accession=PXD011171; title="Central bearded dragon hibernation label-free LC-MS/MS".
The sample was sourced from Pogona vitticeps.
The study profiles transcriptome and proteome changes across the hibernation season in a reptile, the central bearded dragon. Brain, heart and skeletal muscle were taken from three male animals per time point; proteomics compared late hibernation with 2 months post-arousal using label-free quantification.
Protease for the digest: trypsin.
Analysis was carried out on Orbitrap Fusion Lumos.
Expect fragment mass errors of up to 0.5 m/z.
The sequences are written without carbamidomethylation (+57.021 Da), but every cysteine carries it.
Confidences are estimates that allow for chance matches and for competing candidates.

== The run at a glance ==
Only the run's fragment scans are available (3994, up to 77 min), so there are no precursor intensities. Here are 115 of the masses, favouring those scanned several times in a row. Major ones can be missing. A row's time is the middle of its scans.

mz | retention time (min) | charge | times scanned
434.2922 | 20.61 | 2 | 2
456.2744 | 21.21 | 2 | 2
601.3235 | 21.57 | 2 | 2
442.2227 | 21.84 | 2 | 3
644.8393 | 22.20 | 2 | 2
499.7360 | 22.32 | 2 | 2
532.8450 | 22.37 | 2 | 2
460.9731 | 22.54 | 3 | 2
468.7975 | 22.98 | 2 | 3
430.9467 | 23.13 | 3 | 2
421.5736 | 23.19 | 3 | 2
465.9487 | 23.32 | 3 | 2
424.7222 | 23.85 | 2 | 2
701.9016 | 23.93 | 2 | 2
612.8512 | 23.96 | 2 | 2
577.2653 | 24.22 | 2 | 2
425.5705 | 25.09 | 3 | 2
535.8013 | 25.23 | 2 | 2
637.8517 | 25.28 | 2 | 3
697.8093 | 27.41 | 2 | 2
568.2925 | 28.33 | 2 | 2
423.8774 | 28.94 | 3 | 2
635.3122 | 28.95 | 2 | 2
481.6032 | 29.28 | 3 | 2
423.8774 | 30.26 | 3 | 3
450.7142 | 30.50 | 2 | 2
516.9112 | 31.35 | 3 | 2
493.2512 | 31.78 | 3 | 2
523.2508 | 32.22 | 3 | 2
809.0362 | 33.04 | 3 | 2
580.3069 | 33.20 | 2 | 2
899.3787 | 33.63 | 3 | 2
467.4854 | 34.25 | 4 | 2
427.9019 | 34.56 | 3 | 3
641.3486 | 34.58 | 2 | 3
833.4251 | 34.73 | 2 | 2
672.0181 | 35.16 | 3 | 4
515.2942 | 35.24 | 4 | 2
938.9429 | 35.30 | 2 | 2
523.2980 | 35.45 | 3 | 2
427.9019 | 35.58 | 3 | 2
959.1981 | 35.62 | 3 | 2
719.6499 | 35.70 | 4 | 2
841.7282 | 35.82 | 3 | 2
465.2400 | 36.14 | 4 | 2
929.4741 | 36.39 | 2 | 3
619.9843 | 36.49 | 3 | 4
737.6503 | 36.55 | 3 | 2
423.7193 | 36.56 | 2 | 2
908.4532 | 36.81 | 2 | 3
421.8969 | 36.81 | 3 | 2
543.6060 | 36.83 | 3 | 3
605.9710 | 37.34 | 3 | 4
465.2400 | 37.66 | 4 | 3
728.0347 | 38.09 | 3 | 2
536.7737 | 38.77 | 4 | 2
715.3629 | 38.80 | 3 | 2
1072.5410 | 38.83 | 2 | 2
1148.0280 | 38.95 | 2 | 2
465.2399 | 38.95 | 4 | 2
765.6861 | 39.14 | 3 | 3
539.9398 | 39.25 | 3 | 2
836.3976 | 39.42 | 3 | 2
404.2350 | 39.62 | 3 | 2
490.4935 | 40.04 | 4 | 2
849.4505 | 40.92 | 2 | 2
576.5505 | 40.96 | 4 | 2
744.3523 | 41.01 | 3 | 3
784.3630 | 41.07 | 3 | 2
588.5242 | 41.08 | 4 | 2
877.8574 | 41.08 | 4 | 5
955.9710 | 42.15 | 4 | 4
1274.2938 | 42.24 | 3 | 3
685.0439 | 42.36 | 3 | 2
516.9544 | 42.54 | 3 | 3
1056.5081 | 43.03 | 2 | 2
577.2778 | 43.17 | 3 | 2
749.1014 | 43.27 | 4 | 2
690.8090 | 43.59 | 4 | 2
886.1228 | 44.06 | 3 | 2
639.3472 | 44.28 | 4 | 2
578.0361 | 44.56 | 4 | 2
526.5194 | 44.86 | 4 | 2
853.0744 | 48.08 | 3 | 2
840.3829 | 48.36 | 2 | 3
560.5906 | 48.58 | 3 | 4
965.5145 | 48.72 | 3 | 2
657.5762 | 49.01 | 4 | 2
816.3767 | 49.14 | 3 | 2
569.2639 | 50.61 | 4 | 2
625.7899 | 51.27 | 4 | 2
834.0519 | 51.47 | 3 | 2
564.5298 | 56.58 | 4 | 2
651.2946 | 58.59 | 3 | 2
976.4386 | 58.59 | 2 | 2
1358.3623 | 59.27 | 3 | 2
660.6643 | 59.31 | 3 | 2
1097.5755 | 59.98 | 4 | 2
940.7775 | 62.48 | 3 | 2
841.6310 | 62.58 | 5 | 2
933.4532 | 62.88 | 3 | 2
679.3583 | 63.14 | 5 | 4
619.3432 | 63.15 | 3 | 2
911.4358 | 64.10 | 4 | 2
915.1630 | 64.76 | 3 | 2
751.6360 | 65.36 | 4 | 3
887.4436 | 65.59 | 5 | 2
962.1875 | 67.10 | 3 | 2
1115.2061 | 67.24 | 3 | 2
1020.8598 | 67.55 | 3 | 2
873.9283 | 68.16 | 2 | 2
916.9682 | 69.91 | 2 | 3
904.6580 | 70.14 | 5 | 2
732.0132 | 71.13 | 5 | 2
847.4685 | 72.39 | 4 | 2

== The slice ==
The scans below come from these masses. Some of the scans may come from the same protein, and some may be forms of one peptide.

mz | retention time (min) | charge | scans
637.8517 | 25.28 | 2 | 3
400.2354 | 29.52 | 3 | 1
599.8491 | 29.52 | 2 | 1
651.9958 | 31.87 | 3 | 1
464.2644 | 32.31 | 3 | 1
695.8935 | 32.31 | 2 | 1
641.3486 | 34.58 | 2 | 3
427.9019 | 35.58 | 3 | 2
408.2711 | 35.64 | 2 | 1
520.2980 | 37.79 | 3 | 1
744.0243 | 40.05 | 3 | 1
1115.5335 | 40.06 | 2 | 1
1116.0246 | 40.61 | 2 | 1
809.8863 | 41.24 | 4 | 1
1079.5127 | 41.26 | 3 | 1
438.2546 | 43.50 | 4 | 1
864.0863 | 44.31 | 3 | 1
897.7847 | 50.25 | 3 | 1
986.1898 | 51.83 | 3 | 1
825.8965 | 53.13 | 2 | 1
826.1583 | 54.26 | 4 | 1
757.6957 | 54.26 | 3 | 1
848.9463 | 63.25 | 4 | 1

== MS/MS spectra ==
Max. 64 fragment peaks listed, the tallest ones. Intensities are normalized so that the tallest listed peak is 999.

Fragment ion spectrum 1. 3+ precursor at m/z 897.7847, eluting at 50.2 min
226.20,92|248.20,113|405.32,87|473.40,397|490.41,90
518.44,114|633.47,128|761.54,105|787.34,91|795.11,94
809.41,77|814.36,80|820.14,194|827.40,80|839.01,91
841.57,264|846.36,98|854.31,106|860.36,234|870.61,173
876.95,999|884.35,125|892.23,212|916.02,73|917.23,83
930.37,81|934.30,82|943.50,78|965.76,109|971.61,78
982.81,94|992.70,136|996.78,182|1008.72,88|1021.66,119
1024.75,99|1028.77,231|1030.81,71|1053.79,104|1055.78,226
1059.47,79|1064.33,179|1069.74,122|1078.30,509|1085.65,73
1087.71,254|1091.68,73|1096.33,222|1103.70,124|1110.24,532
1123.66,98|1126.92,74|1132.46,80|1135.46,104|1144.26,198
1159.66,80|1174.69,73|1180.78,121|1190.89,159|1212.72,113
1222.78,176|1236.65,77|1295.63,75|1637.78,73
Assignments: 248.20 (y2 +TK), 473.40 (y4 +PQ), 795.11 (y13^2), 1087.71 (y19^2), 1144.26 (y20^2 +L), 1212.72 (y21^2 +H), 841.57 (y22^3 +P), 405.32 (b4), 518.44 (b5 +L), 633.47 (b6 +D), 761.54 (b7 +K), 1103.70 (b11), 1174.69 (b12 +A), 1028.77 (b19^2), 1110.24 (b20^2 +Y), 1222.78 (b22^2 +PQ), 1085.65 (b11-H2O), 490.41 (a5), 860.36 (y23^3 or b8), 892.23 (precursor-H2O^3)
Matches:
1. LGPHLDKVGGEALSRM(ox)FCAYPQTK: 99%
From: Hemoglobin subunit alpha-D-like (LOC110089112, A0A6J0V5V6) (or a close relative)

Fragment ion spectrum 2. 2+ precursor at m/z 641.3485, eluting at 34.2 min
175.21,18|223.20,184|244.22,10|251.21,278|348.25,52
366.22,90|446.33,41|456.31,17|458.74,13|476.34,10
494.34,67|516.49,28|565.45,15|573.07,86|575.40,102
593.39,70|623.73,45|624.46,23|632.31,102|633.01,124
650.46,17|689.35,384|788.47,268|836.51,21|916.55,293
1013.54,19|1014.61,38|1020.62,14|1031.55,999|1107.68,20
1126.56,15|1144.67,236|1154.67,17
Assignments: 175.21 (y1 +R), 446.33 (y4 +ALS), 689.35 (y7 +GGE), 788.47 (y8 +V), 916.55 (y9 +K), 1031.55 (y10 +D), 516.49 (y10^2), 1144.67 (y11 +L), 573.07 (y11^2), 251.21 (b2 +HL), 366.22 (b3 +D), 494.34 (b4 +K), 593.39 (b5 +V), 650.46 (b6 +G), 836.51 (b8 +GE), 1020.62 (b10 +AL), 1107.68 (b11 +S), 244.22 (y2-H2O), 1013.54 (y10-H2O), 1014.61 (y10-NH3), 348.25 (b3-H2O), 476.34 (b4-H2O), 223.20 (a2), 575.40 (y5 or b5-H2O)
Matches:
1. HLDKVGGEALSR: 99%
From: Hemoglobin subunit alpha-D-like (LOC110089112, A0A6J0V5V6) (or a close relative)

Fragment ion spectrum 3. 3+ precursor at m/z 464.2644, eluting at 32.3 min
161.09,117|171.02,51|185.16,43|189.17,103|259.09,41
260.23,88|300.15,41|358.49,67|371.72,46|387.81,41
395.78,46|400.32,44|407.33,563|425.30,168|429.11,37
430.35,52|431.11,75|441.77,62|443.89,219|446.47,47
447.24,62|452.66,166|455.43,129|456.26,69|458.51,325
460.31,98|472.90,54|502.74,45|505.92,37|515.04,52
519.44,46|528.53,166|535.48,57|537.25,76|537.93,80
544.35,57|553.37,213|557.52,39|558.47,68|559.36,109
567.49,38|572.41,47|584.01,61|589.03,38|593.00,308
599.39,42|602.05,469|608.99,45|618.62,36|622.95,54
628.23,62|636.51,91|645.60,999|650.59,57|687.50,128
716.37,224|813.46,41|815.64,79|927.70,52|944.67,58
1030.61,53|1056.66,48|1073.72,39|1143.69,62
Assignments: 260.23 (y2 +IK), 460.31 (y4 +TV), 559.36 (y5 +V), 687.50 (y6 +K), 815.64 (y7 +K), 944.67 (y8 +E), 472.90 (y8^2), 1073.72 (y9 +E), 602.05 (y10^2 +E), 645.60 (y11^2 +S), 189.17 (b2 +TS), 447.24 (b4 +EE), 622.95 (b11^2), 1056.66 (y9-NH3), 528.53 (y9-H2O^2), 593.00 (y10-H2O^2), 636.51 (y11-H2O^2), 300.15 (b3-H2O), 161.09 (a2), 458.51 (precursor-H2O^3)
Matches:
1. TSEEEKKVTVIK: 99%
From: Sorbin and SH3 domain-containing protein 2 isoform X3 (SORBS2, A0ABM5GIN2)

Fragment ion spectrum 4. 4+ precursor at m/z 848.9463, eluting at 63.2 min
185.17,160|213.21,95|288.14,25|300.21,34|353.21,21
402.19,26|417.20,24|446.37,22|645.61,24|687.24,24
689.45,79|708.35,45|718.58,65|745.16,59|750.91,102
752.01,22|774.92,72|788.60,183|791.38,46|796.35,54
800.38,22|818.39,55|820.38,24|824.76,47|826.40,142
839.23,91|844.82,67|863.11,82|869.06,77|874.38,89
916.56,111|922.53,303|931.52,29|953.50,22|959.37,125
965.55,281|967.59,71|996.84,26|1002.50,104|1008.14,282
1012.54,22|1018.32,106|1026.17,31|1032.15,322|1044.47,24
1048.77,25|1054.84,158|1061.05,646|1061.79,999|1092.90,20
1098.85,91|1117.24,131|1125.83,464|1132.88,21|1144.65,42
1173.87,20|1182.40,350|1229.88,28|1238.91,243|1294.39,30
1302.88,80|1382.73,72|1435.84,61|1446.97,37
Compared with scan 2, the neutral mass is about 2111.07 Da heavier. Recurring here: scan 2's y4, y7, y9 and y11.
Assignments: 446.37 (y4), 689.45 (y7 +GGE), 916.56 (y9 +KV), 1144.65 (y11 +LD), 1435.84 (y14 +GPH), 718.58 (y14^2), 774.92 (y15^2 +L), 839.23 (y16^2 +K), 874.38 (y17^2 +A), 967.59 (y18^2 +W), 645.61 (y18^3), 1018.32 (y19^2 +T), 1061.79 (y20^2 +S), 1125.83 (y21^2 +Q), 1182.40 (y22^2 +I), 1238.91 (y23^2 +L), 826.40 (y23^3), 1302.88 (y24^2 +Q), 1382.73 (y25^2 +C), 922.53 (y25^3), 965.55 (y26^3 +E), 1032.15 (y28^3 +AE), 1061.05 (y29^3 +S), 1098.85 (y30^3 +L), 213.21 (b2 +VL), 300.21 (b3 +S), 1008.14 (b18^2), 353.21 (b4-H2O), 1012.54 (b9-H2O), 185.17 (a2), 788.60 (y8 or y22^3), 959.37 (y26-H2O^3 or y18-NH3^2), 1002.50 (a9 or y27-H2O^3)
Matches:
1. VLSAEECQLIQSTWAKLGPHLDKVGGEALSR: 99%
From: Hemoglobin subunit alpha-D-like (LOC110089112, A0A6J0V5V6) (or a close relative)

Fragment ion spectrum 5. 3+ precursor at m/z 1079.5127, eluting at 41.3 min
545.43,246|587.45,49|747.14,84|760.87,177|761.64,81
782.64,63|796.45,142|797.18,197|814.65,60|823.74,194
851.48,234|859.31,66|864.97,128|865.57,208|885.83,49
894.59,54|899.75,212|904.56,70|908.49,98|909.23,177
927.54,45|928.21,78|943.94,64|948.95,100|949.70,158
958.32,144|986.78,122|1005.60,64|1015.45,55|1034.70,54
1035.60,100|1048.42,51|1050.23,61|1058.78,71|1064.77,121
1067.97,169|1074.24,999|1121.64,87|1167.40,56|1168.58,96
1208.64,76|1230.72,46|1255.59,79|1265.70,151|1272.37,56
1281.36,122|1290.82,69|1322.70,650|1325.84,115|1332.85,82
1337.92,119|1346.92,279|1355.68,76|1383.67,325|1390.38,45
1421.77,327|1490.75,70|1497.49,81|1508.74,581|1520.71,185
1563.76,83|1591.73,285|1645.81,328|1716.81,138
Assignments: 545.43 (y4), 1121.64 (y10), 1208.64 (y11 +S), 1265.70 (y12 +G), 1322.70 (y13 +G), 1421.77 (y14 +V), 1508.74 (y15 +S), 1645.81 (y16 +H), 823.74 (y16^2), 1716.81 (y17 +A), 927.54 (y18^2 +H), 1325.84 (y25^2), 1390.38 (y26^2 +E), 1497.49 (y28^2 +TI), 587.45 (b5), 904.56 (b8 +STE), 1005.60 (b9 +T), 1168.58 (b10 +Y), 1255.59 (b11 +S), 1383.67 (b12 +Q), 1520.71 (b13 +H), 760.87 (b13^2), 1591.73 (b14 +A), 796.45 (b14^2), 864.97 (b15^2 +H), 908.49 (b16^2 +S), 958.32 (b17^2 +V), 986.78 (b18^2 +G), 1058.78 (b20^2 +GS), 1346.92 (b26^2), 1490.75 (y15-H2O), 948.95 (b17-H2O^2), 1230.72 (b24-H2O^2), 1355.68 (a12), 1563.76 (a14)
Matches:
1. SRTIESTETYSQHAHSVGGSSSTSTIPICR: 98%
From: Sorbin and SH3 domain-containing protein 2 isoform X3 (SORBS2, A0ABM5GIN2)

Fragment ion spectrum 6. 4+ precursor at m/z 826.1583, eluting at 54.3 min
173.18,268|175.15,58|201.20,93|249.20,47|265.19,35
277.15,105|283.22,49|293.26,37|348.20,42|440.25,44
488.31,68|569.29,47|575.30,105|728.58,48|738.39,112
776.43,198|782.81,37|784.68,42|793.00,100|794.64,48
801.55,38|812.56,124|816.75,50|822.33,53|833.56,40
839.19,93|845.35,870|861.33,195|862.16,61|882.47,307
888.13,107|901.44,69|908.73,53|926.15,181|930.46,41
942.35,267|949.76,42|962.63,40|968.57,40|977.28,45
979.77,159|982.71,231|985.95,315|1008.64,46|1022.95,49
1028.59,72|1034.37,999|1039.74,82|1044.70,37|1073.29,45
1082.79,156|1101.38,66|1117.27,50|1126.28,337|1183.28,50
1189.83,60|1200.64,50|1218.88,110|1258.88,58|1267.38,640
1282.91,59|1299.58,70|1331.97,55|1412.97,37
Assignments: 175.15 (y1 +R), 488.31 (y4 +PTD), 575.30 (y5 +S), 738.39 (y6 +Y), 901.44 (y7 +Y), 1299.58 (y11), 793.00 (y13^2 +ER), 861.33 (y14^2 +H), 926.15 (y15^2 +E), 982.71 (y16^2 +L), 1082.79 (y18^2 +SI), 1126.28 (y19^2 +S), 1218.88 (y21^2 +GK), 1267.38 (y22^2 +P), 845.35 (y22^3), 1331.97 (y23^2 +E), 888.13 (y23^3), 985.95 (y25^3 +EY), 201.20 (b2 +SI), 348.20 (b3 +F), 1282.91 (b22^2), 979.77 (y25-H2O^3), 173.18 (a2), 1034.37 (b9-NH3 or y26^3)
Matches:
1. SIFEYEPGKSSILEHERPTSLYYSPTDR: 99%
From: Sorbin and SH3 domain-containing protein 2 isoform X3 (SORBS2, A0ABM5GIN2)

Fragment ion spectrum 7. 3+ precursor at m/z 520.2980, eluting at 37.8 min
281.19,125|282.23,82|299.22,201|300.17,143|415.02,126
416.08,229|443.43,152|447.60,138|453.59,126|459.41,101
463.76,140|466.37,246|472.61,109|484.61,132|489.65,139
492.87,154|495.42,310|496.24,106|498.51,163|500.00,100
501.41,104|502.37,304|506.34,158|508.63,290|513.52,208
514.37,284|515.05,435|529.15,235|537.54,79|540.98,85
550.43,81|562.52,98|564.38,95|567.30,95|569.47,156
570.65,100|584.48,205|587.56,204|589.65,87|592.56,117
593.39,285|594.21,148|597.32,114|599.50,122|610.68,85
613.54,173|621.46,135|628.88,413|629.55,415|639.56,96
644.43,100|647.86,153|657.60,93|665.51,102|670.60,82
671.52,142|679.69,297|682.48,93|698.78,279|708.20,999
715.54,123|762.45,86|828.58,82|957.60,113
Assignments: 459.41 (y5), 587.56 (y6 +K), 715.54 (y7 +K), 828.58 (y8 +L), 415.02 (y8^2), 957.60 (y9 +E), 529.15 (y10^2 +V), 593.39 (y11^2 +E), 628.88 (y12^2 +A), 679.69 (y13^2 +T), 708.20 (y14^2 +G)
Matches:
1. GSGTAEVELKKGAALK: 99%
From: Pyruvate kinase (PKM, A0ABM5EXZ5)

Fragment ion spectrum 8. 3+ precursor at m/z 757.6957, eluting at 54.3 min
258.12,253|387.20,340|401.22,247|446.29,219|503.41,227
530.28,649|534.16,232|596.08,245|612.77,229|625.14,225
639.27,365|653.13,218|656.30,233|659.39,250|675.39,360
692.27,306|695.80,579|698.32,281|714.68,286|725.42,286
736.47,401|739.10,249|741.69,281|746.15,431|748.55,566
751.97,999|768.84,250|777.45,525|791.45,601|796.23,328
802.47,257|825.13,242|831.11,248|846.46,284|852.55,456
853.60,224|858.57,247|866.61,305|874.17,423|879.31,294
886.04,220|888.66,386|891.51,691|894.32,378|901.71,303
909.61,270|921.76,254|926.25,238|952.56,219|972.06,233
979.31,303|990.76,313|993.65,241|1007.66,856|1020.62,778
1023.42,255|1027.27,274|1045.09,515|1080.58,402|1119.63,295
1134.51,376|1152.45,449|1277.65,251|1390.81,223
Assignments: 777.45 (y8), 891.51 (y9 +N), 446.29 (y9^2), 1020.62 (y10 +E), 1119.63 (y11 +V), 625.14 (y12^2 +E), 675.39 (y13^2 +T), 921.76 (y17^2), 979.31 (y18^2 +D), 653.13 (y18^3), 1007.66 (y19^2 +G), 258.12 (b2 +EK), 692.27 (b6), 791.45 (b7 +V), 1023.42 (b9 +MT), 1152.45 (b10 +E), 401.22 (y4-H2O), 739.10 (b13-H2O^2), 751.97 (precursor-H2O^3)
Matches:
1. EKGDDFVMTEVENGGMLGSKK: 99%
From: Pyruvate kinase (PKM, A0ABM5EXZ5)

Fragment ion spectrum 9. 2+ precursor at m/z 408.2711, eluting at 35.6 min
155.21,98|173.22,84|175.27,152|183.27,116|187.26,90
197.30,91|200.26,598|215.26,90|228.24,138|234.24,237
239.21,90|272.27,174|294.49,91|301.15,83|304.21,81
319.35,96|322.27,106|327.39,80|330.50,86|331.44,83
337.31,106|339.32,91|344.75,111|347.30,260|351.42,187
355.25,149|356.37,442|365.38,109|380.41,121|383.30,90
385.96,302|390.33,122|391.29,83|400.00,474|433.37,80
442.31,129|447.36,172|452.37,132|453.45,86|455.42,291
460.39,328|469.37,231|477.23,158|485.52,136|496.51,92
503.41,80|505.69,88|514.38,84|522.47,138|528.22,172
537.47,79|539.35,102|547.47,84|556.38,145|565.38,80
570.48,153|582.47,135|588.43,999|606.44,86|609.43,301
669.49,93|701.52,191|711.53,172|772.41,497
Assignments: 234.24 (y2 +SK), 347.30 (y3 +I), 460.39 (y4 +I), 588.43 (y5 +K), 701.52 (y6 +I), 351.42 (y6^2), 228.24 (b2 +NI), 356.37 (b3 +K), 469.37 (b4 +I), 582.47 (b5 +I), 669.49 (b6 +S), 570.48 (y5-H2O), 339.32 (b3-NH3), 452.37 (b4-NH3), 565.38 (b5-NH3), 200.26 (a2)
Matches:
1. NIKIISK: 99%
From: Pyruvate kinase (PKM, A0ABM5EXZ5)

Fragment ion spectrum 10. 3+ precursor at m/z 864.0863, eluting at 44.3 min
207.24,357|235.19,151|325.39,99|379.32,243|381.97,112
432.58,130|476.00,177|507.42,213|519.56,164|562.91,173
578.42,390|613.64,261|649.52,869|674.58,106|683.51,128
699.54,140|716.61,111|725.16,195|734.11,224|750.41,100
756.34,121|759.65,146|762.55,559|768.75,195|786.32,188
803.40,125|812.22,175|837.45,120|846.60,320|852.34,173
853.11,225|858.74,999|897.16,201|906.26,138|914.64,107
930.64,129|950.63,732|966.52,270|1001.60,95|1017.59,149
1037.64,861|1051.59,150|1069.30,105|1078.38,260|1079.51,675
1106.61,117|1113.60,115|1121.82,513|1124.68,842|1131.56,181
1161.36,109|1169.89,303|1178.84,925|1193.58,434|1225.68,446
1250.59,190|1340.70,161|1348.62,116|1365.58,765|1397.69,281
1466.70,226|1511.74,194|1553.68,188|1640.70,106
Assignments: 379.32 (y3 +GFR), 507.42 (y4 +K), 578.42 (y5 +A), 649.52 (y6 +A), 325.39 (y6^2), 762.55 (y7 +L), 381.97 (y7^2), 950.63 (y9 +ST), 476.00 (y9^2), 1037.64 (y10 +S), 519.56 (y10^2), 1124.68 (y11 +S), 562.91 (y11^2), 1225.68 (y12 +T), 613.64 (y12^2), 1340.70 (y13 +D), 1397.69 (y14 +G), 699.54 (y14^2), 1511.74 (y15 +N), 756.34 (y15^2), 1078.38 (y21^2), 1121.82 (y22^2 +S), 1178.84 (y23^2 +N), 786.32 (y23^3), 235.19 (b2 +SF), 966.52 (b9), 1079.51 (b10 +L), 1193.58 (b11 +N), 1250.59 (b12 +G), 1365.58 (b13 +D), 683.51 (b13^2), 1466.70 (b14 +T), 734.11 (b14^2), 1553.68 (b15 +S), 1640.70 (b16 +S), 846.60 (y8-NH3), 1069.30 (y21-H2O^2), 1348.62 (b13-NH3), 674.58 (b13-H2O^2), 207.24 (a2), 837.45 (a8), 1051.59 (a10), 1106.61 (b22^2 or y11-H2O)
Matches:
1. SFNSGSRETLNGDTSSSTLAAKGFR: 99%
From: Sorbin and SH3 domain-containing protein 2 isoform X3 (SORBS2, A0ABM5GIN2)

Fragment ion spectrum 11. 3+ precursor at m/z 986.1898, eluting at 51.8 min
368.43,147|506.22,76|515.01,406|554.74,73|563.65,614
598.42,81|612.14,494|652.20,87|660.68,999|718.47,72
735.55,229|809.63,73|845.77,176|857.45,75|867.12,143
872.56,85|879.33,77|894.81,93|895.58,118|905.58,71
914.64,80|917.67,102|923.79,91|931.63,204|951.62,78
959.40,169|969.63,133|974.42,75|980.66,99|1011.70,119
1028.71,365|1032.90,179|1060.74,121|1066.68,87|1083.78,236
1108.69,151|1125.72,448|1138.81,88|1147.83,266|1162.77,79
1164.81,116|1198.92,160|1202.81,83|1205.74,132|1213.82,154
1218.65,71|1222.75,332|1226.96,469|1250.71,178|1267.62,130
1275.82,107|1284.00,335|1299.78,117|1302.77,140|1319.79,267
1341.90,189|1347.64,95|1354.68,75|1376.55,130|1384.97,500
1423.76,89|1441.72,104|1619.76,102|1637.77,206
Assignments: 735.55 (y6), 368.43 (y6^2), 931.63 (y8 +PV), 1028.71 (y9 +P), 515.01 (y9^2), 1125.72 (y10 +P), 563.65 (y10^2), 1222.75 (y11 +P), 612.14 (y11^2), 1319.79 (y12 +P), 660.68 (y12^2), 506.22 (y14^3 +PV), 845.77 (y16^2 +SS), 959.40 (y18^2 +KV), 1032.90 (y19^2 +F), 1147.83 (y21^2 +ET), 1226.96 (y23^2 +GT), 1284.00 (y24^2 +N), 1384.97 (y26^2 +SD), 923.79 (y26^3), 1267.62 (b12), 1354.68 (b13 +S), 1441.72 (b14 +S), 1637.77 (b16 +PV), 718.47 (y6-NH3), 914.64 (y8-NH3), 1011.70 (y9-NH3), 1108.69 (y10-NH3), 1205.74 (y11-NH3), 1302.77 (y12-NH3), 1138.81 (y21-H2O^2), 1619.76 (b16-H2O), 894.81 (y25^3 or y17^2)
Matches:
1. STSDNGTETFKVSSPVPPPPPVPPIRPR: 99%
From: Sorbin and SH3 domain-containing protein 2 isoform X3 (SORBS2, A0ABM5GIN2)

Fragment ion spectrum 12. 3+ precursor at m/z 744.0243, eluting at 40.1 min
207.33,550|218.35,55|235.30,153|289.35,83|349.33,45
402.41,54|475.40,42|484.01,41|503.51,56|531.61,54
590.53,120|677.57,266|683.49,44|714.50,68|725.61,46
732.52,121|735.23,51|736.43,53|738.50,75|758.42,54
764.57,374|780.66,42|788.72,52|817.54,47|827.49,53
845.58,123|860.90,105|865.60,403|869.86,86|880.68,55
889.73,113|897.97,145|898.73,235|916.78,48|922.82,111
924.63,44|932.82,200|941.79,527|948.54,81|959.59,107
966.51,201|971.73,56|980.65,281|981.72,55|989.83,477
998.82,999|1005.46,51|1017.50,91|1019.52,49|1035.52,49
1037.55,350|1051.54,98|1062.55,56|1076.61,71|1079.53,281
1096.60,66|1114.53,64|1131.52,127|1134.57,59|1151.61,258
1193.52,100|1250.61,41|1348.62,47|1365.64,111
Relative to scan 10, this peptide measures about 360.19 Da lighter. Shared peaks include that scan's b2, b9, b10, b11 and b12. Shifted by that mass: scan 10's y5 to 218.35 (y2 here), y6 to 289.35 (y3 here), y7 to 402.41 (y4 here), y9 to 590.53 (y6 here), y10 to 677.57 (y7 here).
Assignments: 218.35 (y2 +AK), 289.35 (y3 +A), 402.41 (y4 +L), 503.51 (y5 +T), 590.53 (y6 +S), 677.57 (y7 +S), 764.57 (y8 +S), 865.60 (y9 +T), 980.65 (y10 +D), 1037.55 (y11 +G), 1151.61 (y12 +N), 869.86 (y17^2), 897.97 (y18^2 +G), 941.79 (y19^2 +S), 998.82 (y20^2 +N), 235.30 (b2 +SF), 349.33 (b3 +N), 736.43 (b7), 966.51 (b9 +ET), 484.01 (b9^2), 1079.53 (b10 +L), 1193.52 (b11 +N), 1250.61 (b12 +G), 971.73 (b19^2), 932.82 (y19-H2O^2), 989.83 (y20-H2O^2), 475.40 (b5-H2O), 948.54 (b9-H2O), 1062.55 (b10-NH3), 207.33 (a2), 1051.54 (a10), 860.90 (y17-H2O^2 or y17-NH3^2), 1365.64 (b13 or y14), 981.72 (y10 iso1)
Matches:
1. SFNSGSRETLNGDTSSSTLAAK: 99%
From: Sorbin and SH3 domain-containing protein 2 isoform X3 (SORBS2, A0ABM5GIN2)

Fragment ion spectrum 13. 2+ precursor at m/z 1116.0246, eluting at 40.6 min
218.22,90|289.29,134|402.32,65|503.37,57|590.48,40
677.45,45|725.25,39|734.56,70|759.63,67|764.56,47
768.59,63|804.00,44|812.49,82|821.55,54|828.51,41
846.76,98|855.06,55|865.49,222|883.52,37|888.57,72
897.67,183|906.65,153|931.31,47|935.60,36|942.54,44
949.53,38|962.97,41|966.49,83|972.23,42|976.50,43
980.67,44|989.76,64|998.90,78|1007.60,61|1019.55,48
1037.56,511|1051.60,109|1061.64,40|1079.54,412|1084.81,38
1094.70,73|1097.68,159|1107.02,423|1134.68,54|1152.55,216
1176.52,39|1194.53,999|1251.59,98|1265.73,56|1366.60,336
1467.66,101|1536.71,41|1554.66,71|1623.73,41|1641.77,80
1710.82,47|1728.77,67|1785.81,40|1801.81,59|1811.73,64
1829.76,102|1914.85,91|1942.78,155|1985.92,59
Relative to scan 12, this peptide measures about 0.98 Da heavier. Recurring here: that scan's y3, y4, y5, y6, y7, y8, y10 and y11.
Assignments: 218.22 (y2 +AK), 289.29 (y3 +A), 402.32 (y4 +L), 503.37 (y5 +T), 590.48 (y6 +S), 677.45 (y7 +S), 764.56 (y8 +S), 980.67 (y10 +DT), 1037.56 (y11 +G), 1152.55 (y12 +N(deam)), 1265.73 (y13 +L), 966.49 (b9), 1079.54 (b10 +L), 1194.53 (b11 +N(deam)), 1251.59 (b12 +G), 1467.66 (b14 +DT), 1554.66 (b15 +S), 1641.77 (b16 +S), 1728.77 (b17 +S), 1829.76 (b18 +T), 1942.78 (b19 +L), 1007.60 (b20^2 +A), 1019.55 (y11-H2O), 1134.68 (y12-H2O), 949.53 (b9-NH3), 1061.64 (b10-H2O), 1176.52 (b11-H2O), 1536.71 (b15-H2O), 1623.73 (b16-H2O), 812.49 (b16-H2O^2), 1710.82 (b17-H2O), 1811.73 (b18-H2O), 906.65 (b18-H2O^2), 1051.60 (a10), 1801.81 (a18), 1914.85 (a19), 1985.92 (a20), 865.49 (y9 or b8), 1366.60 (y14 or b13), 1107.02 (precursor-H2O^2)
Matches:
1. SFNSGSRETLN(deam)GDTSSSTLAAK: 99%
From: Sorbin and SH3 domain-containing protein 2 isoform X3 (SORBS2, A0ABM5GIN2)

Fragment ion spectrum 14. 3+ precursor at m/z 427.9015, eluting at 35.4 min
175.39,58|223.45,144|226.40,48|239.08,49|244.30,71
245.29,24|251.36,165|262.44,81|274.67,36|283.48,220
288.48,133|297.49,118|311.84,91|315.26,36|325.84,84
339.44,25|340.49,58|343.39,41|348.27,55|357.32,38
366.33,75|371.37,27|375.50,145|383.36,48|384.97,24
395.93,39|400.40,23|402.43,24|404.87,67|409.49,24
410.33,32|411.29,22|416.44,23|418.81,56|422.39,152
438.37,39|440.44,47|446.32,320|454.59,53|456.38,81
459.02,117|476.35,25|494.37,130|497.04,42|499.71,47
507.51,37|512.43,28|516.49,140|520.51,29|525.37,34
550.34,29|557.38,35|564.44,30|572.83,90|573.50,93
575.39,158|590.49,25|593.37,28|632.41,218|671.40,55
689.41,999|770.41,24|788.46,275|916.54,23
Same neutral mass as scan 2, in a different charge state. The peaks in common include that scan's b4, b5, y4, y7, y8, y9, y10^2 and y11^2.
Assignments: 262.44 (y2 +SR), 375.50 (y3 +L), 446.32 (y4 +A), 575.39 (y5 +E), 632.41 (y6 +G), 689.41 (y7 +G), 788.46 (y8 +V), 916.54 (y9 +K), 459.02 (y9^2), 516.49 (y10^2 +D), 572.83 (y11^2 +L), 251.36 (b2 +HL), 366.33 (b3 +D), 494.37 (b4 +K), 593.37 (b5 +V), 325.84 (b6^2 +G), 418.81 (b8^2 +GE), 244.30 (y2-H2O), 357.32 (y3-H2O), 557.38 (y5-H2O), 348.27 (b3-H2O), 476.35 (b4-H2O), 288.48 (y5^2 or b5-H2O^2), 422.39 (precursor-H2O^3)
Matches:
1. HLDKVGGEALSR: 99%
From: Hemoglobin subunit alpha-D-like (LOC110089112, A0A6J0V5V6) (or a close relative)

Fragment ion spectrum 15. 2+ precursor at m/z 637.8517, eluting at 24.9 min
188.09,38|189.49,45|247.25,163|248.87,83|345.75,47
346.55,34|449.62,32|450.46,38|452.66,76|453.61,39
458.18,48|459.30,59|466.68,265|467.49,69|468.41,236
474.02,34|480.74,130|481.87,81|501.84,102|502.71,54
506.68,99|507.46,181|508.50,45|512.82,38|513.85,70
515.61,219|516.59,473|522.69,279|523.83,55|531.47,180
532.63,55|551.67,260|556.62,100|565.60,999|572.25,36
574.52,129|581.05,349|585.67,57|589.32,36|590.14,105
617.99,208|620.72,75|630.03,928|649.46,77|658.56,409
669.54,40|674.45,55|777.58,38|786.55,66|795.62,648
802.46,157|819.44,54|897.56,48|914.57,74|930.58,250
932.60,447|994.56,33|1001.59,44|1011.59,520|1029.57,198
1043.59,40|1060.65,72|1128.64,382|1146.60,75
Assignments: 658.56 (y6), 795.62 (y7 +H), 932.60 (y8 +H), 1060.65 (y9 +Q), 674.45 (b6), 802.46 (b7 +Q), 930.58 (b8 +K), 1029.57 (b9 +V), 515.61 (b9^2), 1128.64 (b10 +V), 777.58 (y7-H2O), 1043.59 (y9-NH3), 1011.59 (b9-H2O), 1001.59 (a9)
Matches:
1. DVQHHGQKVVK: 99%
From: Hemoglobin subunit alpha-D-like (LOC110089112, A0A6J0V5V6) (or a close relative)

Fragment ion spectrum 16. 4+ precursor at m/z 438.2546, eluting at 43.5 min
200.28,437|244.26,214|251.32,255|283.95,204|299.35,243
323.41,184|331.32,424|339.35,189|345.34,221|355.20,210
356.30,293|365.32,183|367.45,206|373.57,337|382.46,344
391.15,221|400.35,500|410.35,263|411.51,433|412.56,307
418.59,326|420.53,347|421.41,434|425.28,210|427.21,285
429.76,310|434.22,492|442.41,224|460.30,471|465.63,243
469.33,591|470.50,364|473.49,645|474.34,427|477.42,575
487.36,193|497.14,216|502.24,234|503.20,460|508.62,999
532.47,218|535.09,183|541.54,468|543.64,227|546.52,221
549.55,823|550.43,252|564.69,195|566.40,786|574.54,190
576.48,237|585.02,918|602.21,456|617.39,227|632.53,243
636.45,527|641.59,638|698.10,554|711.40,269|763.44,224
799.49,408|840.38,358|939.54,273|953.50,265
Assignments: 331.32 (y3 +GVR), 460.30 (y4 +E), 299.35 (y5^2 +H), 711.40 (y6 +N), 840.38 (y7 +E), 420.53 (y7^2), 953.50 (y8 +I), 477.42 (y8^2), 541.54 (y9^2 +K), 585.02 (y10^2 +S), 641.59 (y11^2 +I), 698.10 (y12^2 +I), 508.62 (y13^3 +K), 356.30 (b3 +NIK), 469.33 (b4 +I), 532.47 (y9-H2O^2), 632.53 (y11-H2O^2), 200.28 (a2)
Matches:
1. NIKIISKIENHEGVR: 99%
From: Pyruvate kinase (PKM, A0ABM5EXZ5)

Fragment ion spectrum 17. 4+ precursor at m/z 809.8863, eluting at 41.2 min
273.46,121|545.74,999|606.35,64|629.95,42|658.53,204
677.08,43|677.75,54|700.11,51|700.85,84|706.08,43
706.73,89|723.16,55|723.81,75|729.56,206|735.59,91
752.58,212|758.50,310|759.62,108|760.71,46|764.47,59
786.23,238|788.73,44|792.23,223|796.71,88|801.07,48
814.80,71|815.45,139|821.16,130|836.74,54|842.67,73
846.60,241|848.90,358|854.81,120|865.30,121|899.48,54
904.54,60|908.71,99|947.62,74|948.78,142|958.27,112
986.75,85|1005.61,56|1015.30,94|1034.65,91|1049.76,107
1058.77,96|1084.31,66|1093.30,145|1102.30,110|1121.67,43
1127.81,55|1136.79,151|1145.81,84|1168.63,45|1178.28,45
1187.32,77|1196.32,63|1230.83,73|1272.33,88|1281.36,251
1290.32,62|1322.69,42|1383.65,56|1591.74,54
The same neutral mass as scan 5, in a different charge state and at about the same time. Recurring here: that scan's b15^2, b16^2, b17^2, b18^2, b20^2, y4, y10 and y13.
Assignments: 545.74 (y4), 273.46 (y4^2), 658.53 (y5 +I), 846.60 (y7 +ST), 947.62 (y8 +T), 1034.65 (y9 +S), 1121.67 (y10 +S), 1322.69 (y13 +GGS), 904.54 (b8), 1005.61 (b9 +T), 1168.63 (b10 +Y), 1383.65 (b12 +SQ), 1591.74 (b14 +HA), 796.71 (b14^2), 865.30 (b15^2 +H), 908.71 (b16^2 +S), 958.27 (b17^2 +V), 986.75 (b18^2 +G), 1015.30 (b19^2 +G), 1058.77 (b20^2 +S), 1102.30 (b21^2 +S), 1145.81 (b22^2 +S), 1196.32 (b23^2 +T), 1290.32 (b25^2 +ST), 1049.76 (b20-H2O^2), 1093.30 (b21-H2O^2), 1136.79 (b22-H2O^2), 1187.32 (b23-H2O^2), 1230.83 (b24-H2O^2), 1281.36 (b25-H2O^2), 758.50 (b7-NH3 or b22-H2O^3)
Matches:
1. SRTIESTETYSQHAHSVGGSSSTSTIPICR: 99%
From: Sorbin and SH3 domain-containing protein 2 isoform X3 (SORBS2, A0ABM5GIN2)

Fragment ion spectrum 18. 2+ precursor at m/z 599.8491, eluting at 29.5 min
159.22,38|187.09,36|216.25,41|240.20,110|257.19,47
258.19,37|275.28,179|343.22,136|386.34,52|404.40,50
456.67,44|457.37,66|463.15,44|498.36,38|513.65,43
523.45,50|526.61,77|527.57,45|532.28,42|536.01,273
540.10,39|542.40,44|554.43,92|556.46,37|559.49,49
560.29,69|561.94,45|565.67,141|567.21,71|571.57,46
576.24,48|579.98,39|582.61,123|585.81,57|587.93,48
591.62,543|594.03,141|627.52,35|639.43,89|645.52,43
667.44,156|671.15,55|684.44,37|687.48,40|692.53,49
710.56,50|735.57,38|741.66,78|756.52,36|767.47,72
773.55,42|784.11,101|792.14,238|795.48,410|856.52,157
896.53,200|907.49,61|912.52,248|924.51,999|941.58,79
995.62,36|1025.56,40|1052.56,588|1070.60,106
Assignments: 275.28 (y2 +KK), 404.40 (y3 +E), 532.28 (y4 +Q), 645.52 (y5 +L), 856.52 (y7 +PN), 556.46 (y9^2 +VR), 187.09 (b2 +SV), 343.22 (b3 +R), 554.43 (b5 +PN), 667.44 (b6 +L), 795.48 (b7 +Q), 924.51 (b8 +E), 1052.56 (b9 +K), 257.19 (y2-H2O), 386.34 (y3-H2O), 995.62 (y8-NH3), 907.49 (b8-NH3), 159.22 (a2), 639.43 (a6), 767.47 (a7), 896.53 (a8)
Matches:
1. SVRPNLQEKK: 99%
From: Sorbin and SH3 domain-containing protein 2 isoform X3 (SORBS2, A0ABM5GIN2)

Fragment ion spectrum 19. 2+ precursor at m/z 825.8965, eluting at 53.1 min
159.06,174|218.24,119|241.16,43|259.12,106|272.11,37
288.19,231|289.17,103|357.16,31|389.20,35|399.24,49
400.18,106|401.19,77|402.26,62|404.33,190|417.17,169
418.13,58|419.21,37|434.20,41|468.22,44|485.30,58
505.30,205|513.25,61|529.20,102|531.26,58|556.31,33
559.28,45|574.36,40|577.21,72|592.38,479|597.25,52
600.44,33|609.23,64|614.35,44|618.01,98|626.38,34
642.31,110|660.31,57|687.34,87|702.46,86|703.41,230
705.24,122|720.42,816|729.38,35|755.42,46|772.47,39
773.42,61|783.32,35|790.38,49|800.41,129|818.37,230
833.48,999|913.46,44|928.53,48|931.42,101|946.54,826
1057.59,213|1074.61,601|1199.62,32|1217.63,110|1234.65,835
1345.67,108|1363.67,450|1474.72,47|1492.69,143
Assignments: 218.24 (y2 +AK), 404.33 (y3 +W), 505.30 (y4 +T), 592.38 (y5 +S), 720.42 (y6 +Q), 833.48 (y7 +I), 946.54 (y8 +L), 1074.61 (y9 +Q), 1234.65 (y10 +C), 618.01 (y10^2), 1363.67 (y11 +E), 1492.69 (y12 +E), 288.19 (b3 +SAE), 417.17 (b4 +E), 577.21 (b5 +C), 705.24 (b6 +Q), 818.37 (b7 +L), 931.42 (b8 +I), 574.36 (y5-H2O), 702.46 (y6-H2O), 703.41 (y6-NH3), 928.53 (y8-H2O), 1057.59 (y9-NH3), 1217.63 (y10-NH3), 1345.67 (y11-H2O), 1474.72 (y12-H2O), 773.42 (y13-H2O^2), 399.24 (b4-H2O), 400.18 (b4-NH3), 559.28 (b5-H2O), 687.34 (b6-H2O), 800.41 (b7-H2O), 913.46 (b8-H2O), 389.20 (a4), 790.38 (a7), 418.13 (b4 iso1)
Matches:
1. SAEECQLIQSTWAK: 99%
From: Hemoglobin subunit alpha-D-like (LOC110089112, A0A6J0V5V6) (or a close relative)

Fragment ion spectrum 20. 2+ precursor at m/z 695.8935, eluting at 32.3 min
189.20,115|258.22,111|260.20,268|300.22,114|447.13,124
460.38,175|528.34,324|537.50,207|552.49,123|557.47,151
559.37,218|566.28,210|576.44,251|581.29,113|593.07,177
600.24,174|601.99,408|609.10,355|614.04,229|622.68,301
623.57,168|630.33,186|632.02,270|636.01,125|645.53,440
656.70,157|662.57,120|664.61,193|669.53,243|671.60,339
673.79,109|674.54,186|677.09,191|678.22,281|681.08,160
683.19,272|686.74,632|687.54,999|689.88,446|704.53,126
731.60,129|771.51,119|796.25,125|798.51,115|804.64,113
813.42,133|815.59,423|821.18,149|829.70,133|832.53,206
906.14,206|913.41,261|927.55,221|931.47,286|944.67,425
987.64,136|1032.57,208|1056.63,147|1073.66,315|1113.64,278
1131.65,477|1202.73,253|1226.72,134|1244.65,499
The same neutral mass as scan 3, in a different charge state and at about the same time. Shared peaks include scan 3's y4, y5, y6, y7, y8, y9, y10^2 and y11^2.
Assignments: 260.20 (y2 +IK), 460.38 (y4 +TV), 559.37 (y5 +V), 687.54 (y6 +K), 815.59 (y7 +K), 944.67 (y8 +E), 1073.66 (y9 +E), 537.50 (y9^2), 1202.73 (y10 +E), 601.99 (y10^2), 645.53 (y11^2 +S), 189.20 (b2 +TS), 447.13 (b4 +EE), 832.53 (b7 +EKK), 931.47 (b8 +V), 1032.57 (b9 +T), 1131.65 (b10 +V), 1244.65 (b11 +I), 669.53 (y6-H2O), 1056.63 (y9-NH3), 300.22 (b3-H2O), 913.41 (b8-H2O), 1113.64 (b10-H2O), 1226.72 (b11-H2O), 686.74 (precursor-H2O^2)
Matches:
1. TSEEEKKVTVIK: 99%
From: Sorbin and SH3 domain-containing protein 2 isoform X3 (SORBS2, A0ABM5GIN2)

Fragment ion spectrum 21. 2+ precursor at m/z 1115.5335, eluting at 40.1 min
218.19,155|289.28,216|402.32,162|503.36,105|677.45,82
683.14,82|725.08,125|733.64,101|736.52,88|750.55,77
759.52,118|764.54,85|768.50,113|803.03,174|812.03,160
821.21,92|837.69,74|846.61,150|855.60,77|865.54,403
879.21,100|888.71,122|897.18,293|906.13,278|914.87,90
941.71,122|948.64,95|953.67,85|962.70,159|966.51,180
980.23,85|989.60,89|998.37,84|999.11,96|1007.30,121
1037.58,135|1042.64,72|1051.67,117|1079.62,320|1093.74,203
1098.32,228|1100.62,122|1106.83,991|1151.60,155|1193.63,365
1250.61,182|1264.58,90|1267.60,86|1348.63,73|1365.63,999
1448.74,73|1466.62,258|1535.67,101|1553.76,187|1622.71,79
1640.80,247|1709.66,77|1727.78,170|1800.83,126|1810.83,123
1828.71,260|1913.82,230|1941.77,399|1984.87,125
Same neutral mass as scan 12, in a different charge state and at about the same time. Shared peaks include that scan's y4, y5, y7, y8, y9, y11, y12 and y19^2.
Assignments: 218.19 (y2 +AK), 289.28 (y3 +A), 402.32 (y4 +L), 503.36 (y5 +T), 677.45 (y7 +SS), 764.54 (y8 +S), 865.54 (y9 +T), 1037.58 (y11 +GD), 1151.60 (y12 +N), 1264.58 (y13 +L), 941.71 (y19^2), 736.52 (b7), 966.51 (b9 +ET), 1079.62 (b10 +L), 1193.63 (b11 +N), 1250.61 (b12 +G), 1466.62 (b14 +DT), 1553.76 (b15 +S), 1640.80 (b16 +S), 1727.78 (b17 +S), 1828.71 (b18 +T), 1941.77 (b19 +L), 1042.64 (b21^2 +AA), 989.60 (y20-H2O^2), 1448.74 (b14-H2O), 1535.67 (b15-H2O), 1622.71 (b16-H2O), 1709.66 (b17-H2O), 855.60 (b17-H2O^2), 1810.83 (b18-H2O), 1800.83 (a18), 1365.63 (y14 or b13), 1106.83 (precursor-H2O^2)
Matches:
1. SFNSGSRETLNGDTSSSTLAAK: 99%
From: Sorbin and SH3 domain-containing protein 2 isoform X3 (SORBS2, A0ABM5GIN2)

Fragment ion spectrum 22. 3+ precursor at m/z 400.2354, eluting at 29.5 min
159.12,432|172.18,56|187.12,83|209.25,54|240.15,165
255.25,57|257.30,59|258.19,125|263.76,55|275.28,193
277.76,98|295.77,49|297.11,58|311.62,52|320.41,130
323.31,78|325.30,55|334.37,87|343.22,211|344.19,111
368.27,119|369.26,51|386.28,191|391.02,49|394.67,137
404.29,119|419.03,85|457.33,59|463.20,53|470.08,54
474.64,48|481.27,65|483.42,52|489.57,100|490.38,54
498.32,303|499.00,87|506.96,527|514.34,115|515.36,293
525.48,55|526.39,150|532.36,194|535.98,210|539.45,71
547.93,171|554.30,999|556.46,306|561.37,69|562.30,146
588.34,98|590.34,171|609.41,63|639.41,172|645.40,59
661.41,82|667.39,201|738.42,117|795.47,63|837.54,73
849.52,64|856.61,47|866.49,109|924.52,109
Same neutral mass as scan 18, at another charge and at about the same time. The peaks in common include scan 18's b7, b8, y2, y3, y4, y5, y7 and y9^2.
Assignments: 275.28 (y2 +KK), 404.29 (y3 +E), 532.36 (y4 +Q), 645.40 (y5 +L), 323.31 (y5^2), 856.61 (y7 +PN), 506.96 (y8^2 +R), 556.46 (y9^2 +V), 187.12 (b2 +SV), 343.22 (b3 +R), 172.18 (b3^2), 554.30 (b5 +PN), 277.76 (b5^2), 667.39 (b6 +L), 334.37 (b6^2), 795.47 (b7 +Q), 924.52 (b8 +E), 257.30 (y2-H2O), 258.19 (y2-NH3), 386.28 (y3-H2O), 514.34 (y4-H2O), 159.12 (a2)
Matches:
1. SVRPNLQEKK: 99%
From: Sorbin and SH3 domain-containing protein 2 isoform X3 (SORBS2, A0ABM5GIN2)

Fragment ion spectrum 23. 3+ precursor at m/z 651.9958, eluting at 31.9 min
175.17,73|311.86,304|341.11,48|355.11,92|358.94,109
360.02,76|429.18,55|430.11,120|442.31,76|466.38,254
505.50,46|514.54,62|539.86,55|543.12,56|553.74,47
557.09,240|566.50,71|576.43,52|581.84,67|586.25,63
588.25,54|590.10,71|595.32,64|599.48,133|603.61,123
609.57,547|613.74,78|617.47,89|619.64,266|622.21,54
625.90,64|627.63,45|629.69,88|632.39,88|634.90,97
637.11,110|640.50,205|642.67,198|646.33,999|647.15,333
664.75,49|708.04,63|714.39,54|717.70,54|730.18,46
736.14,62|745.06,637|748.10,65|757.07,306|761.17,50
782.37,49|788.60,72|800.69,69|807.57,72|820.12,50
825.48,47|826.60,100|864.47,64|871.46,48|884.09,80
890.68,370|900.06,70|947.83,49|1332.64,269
Assignments: 175.17 (y1 +R), 622.21 (y4 +YRK), 311.86 (y4^2), 664.75 (y12^2), 757.07 (y14^2 +PS), 871.46 (b9), 609.57 (b13^2), 1332.64 (b14 +D), 826.60 (b16^2 +YR), 890.68 (b17^2 +K), 782.37 (b8-H2O), 557.09 (y15^3 or b12-H2O^2), 646.33 (precursor-H2O^3)
Matches:
1. GLDRPSSSASTASDYRKR: 99%
From: Sorbin and SH3 domain-containing protein 2 isoform X3 (SORBS2, A0ABM5GIN2)

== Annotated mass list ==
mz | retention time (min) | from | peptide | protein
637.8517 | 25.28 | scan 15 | DVQHHGQKVVK | Hemoglobin subunit alpha-D-like (A0A6J0V5V6) (or a close relative)
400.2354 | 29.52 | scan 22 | SVRPNLQEKK | SORBS2
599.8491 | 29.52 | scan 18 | SVRPNLQEKK | SORBS2
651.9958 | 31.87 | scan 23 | GLDRPSSSASTASDYRKR | SORBS2
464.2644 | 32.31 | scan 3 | TSEEEKKVTVIK | SORBS2
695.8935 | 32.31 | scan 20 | TSEEEKKVTVIK | SORBS2
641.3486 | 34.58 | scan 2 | HLDKVGGEALSR | Hemoglobin subunit alpha-D-like (A0A6J0V5V6) (or a close relative)
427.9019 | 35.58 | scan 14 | HLDKVGGEALSR | Hemoglobin subunit alpha-D-like (A0A6J0V5V6) (or a close relative)
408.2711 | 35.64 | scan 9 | NIKIISK | PKM
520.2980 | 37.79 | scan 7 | GSGTAEVELKKGAALK | PKM
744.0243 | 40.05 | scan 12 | SFNSGSRETLNGDTSSSTLAAK | SORBS2
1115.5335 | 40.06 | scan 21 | SFNSGSRETLNGDTSSSTLAAK | SORBS2
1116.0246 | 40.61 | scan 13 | SFNSGSRETLN(deam)GDTSSSTLAAK | SORBS2
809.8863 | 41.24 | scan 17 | SRTIESTETYSQHAHSVGGSSSTSTIPICR | SORBS2
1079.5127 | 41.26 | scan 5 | SRTIESTETYSQHAHSVGGSSSTSTIPICR | SORBS2
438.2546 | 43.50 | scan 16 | NIKIISKIENHEGVR | PKM
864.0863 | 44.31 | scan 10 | SFNSGSRETLNGDTSSSTLAAKGFR | SORBS2
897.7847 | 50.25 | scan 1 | LGPHLDKVGGEALSRM(ox)FCAYPQTK | Hemoglobin subunit alpha-D-like (A0A6J0V5V6) (or a close relative)
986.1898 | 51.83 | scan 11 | STSDNGTETFKVSSPVPPPPPVPPIRPR | SORBS2
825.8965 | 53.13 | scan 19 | SAEECQLIQSTWAK | Hemoglobin subunit alpha-D-like (A0A6J0V5V6) (or a close relative)
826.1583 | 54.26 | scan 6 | SIFEYEPGKSSILEHERPTSLYYSPTDR | SORBS2
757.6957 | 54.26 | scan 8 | EKGDDFVMTEVENGGMLGSKK | PKM
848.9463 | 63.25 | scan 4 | VLSAEECQLIQSTWAKLGPHLDKVGGEALSR | Hemoglobin subunit alpha-D-like (A0A6J0V5V6) (or a close relative)

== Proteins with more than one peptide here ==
- Scans 1, 2, 4, 14, 15 and 19: 5 peptides of Hemoglobin subunit alpha-D-like (LOC110089112, A0A6J0V5V6). These scans cover residues 2-41 and 55-65 of its 142 residues.
- Scans 3, 5, 6, 10, 11, 12, 13, 17, 18, 20, 21, 22 and 23: 8 peptides of Sorbin and SH3 domain-containing protein 2 isoform X3 (SORBS2, A0ABM5GIN2). These scans cover residues 47-81, 130-171, 255-282 and 310-355 of its 1501 residues.
- Scans 7, 8, 9 and 16: 4 peptides of Pyruvate kinase (PKM, A0ABM5EXZ5). These scans cover residues 164-179, 225-245 and 302-316 of its 569 residues.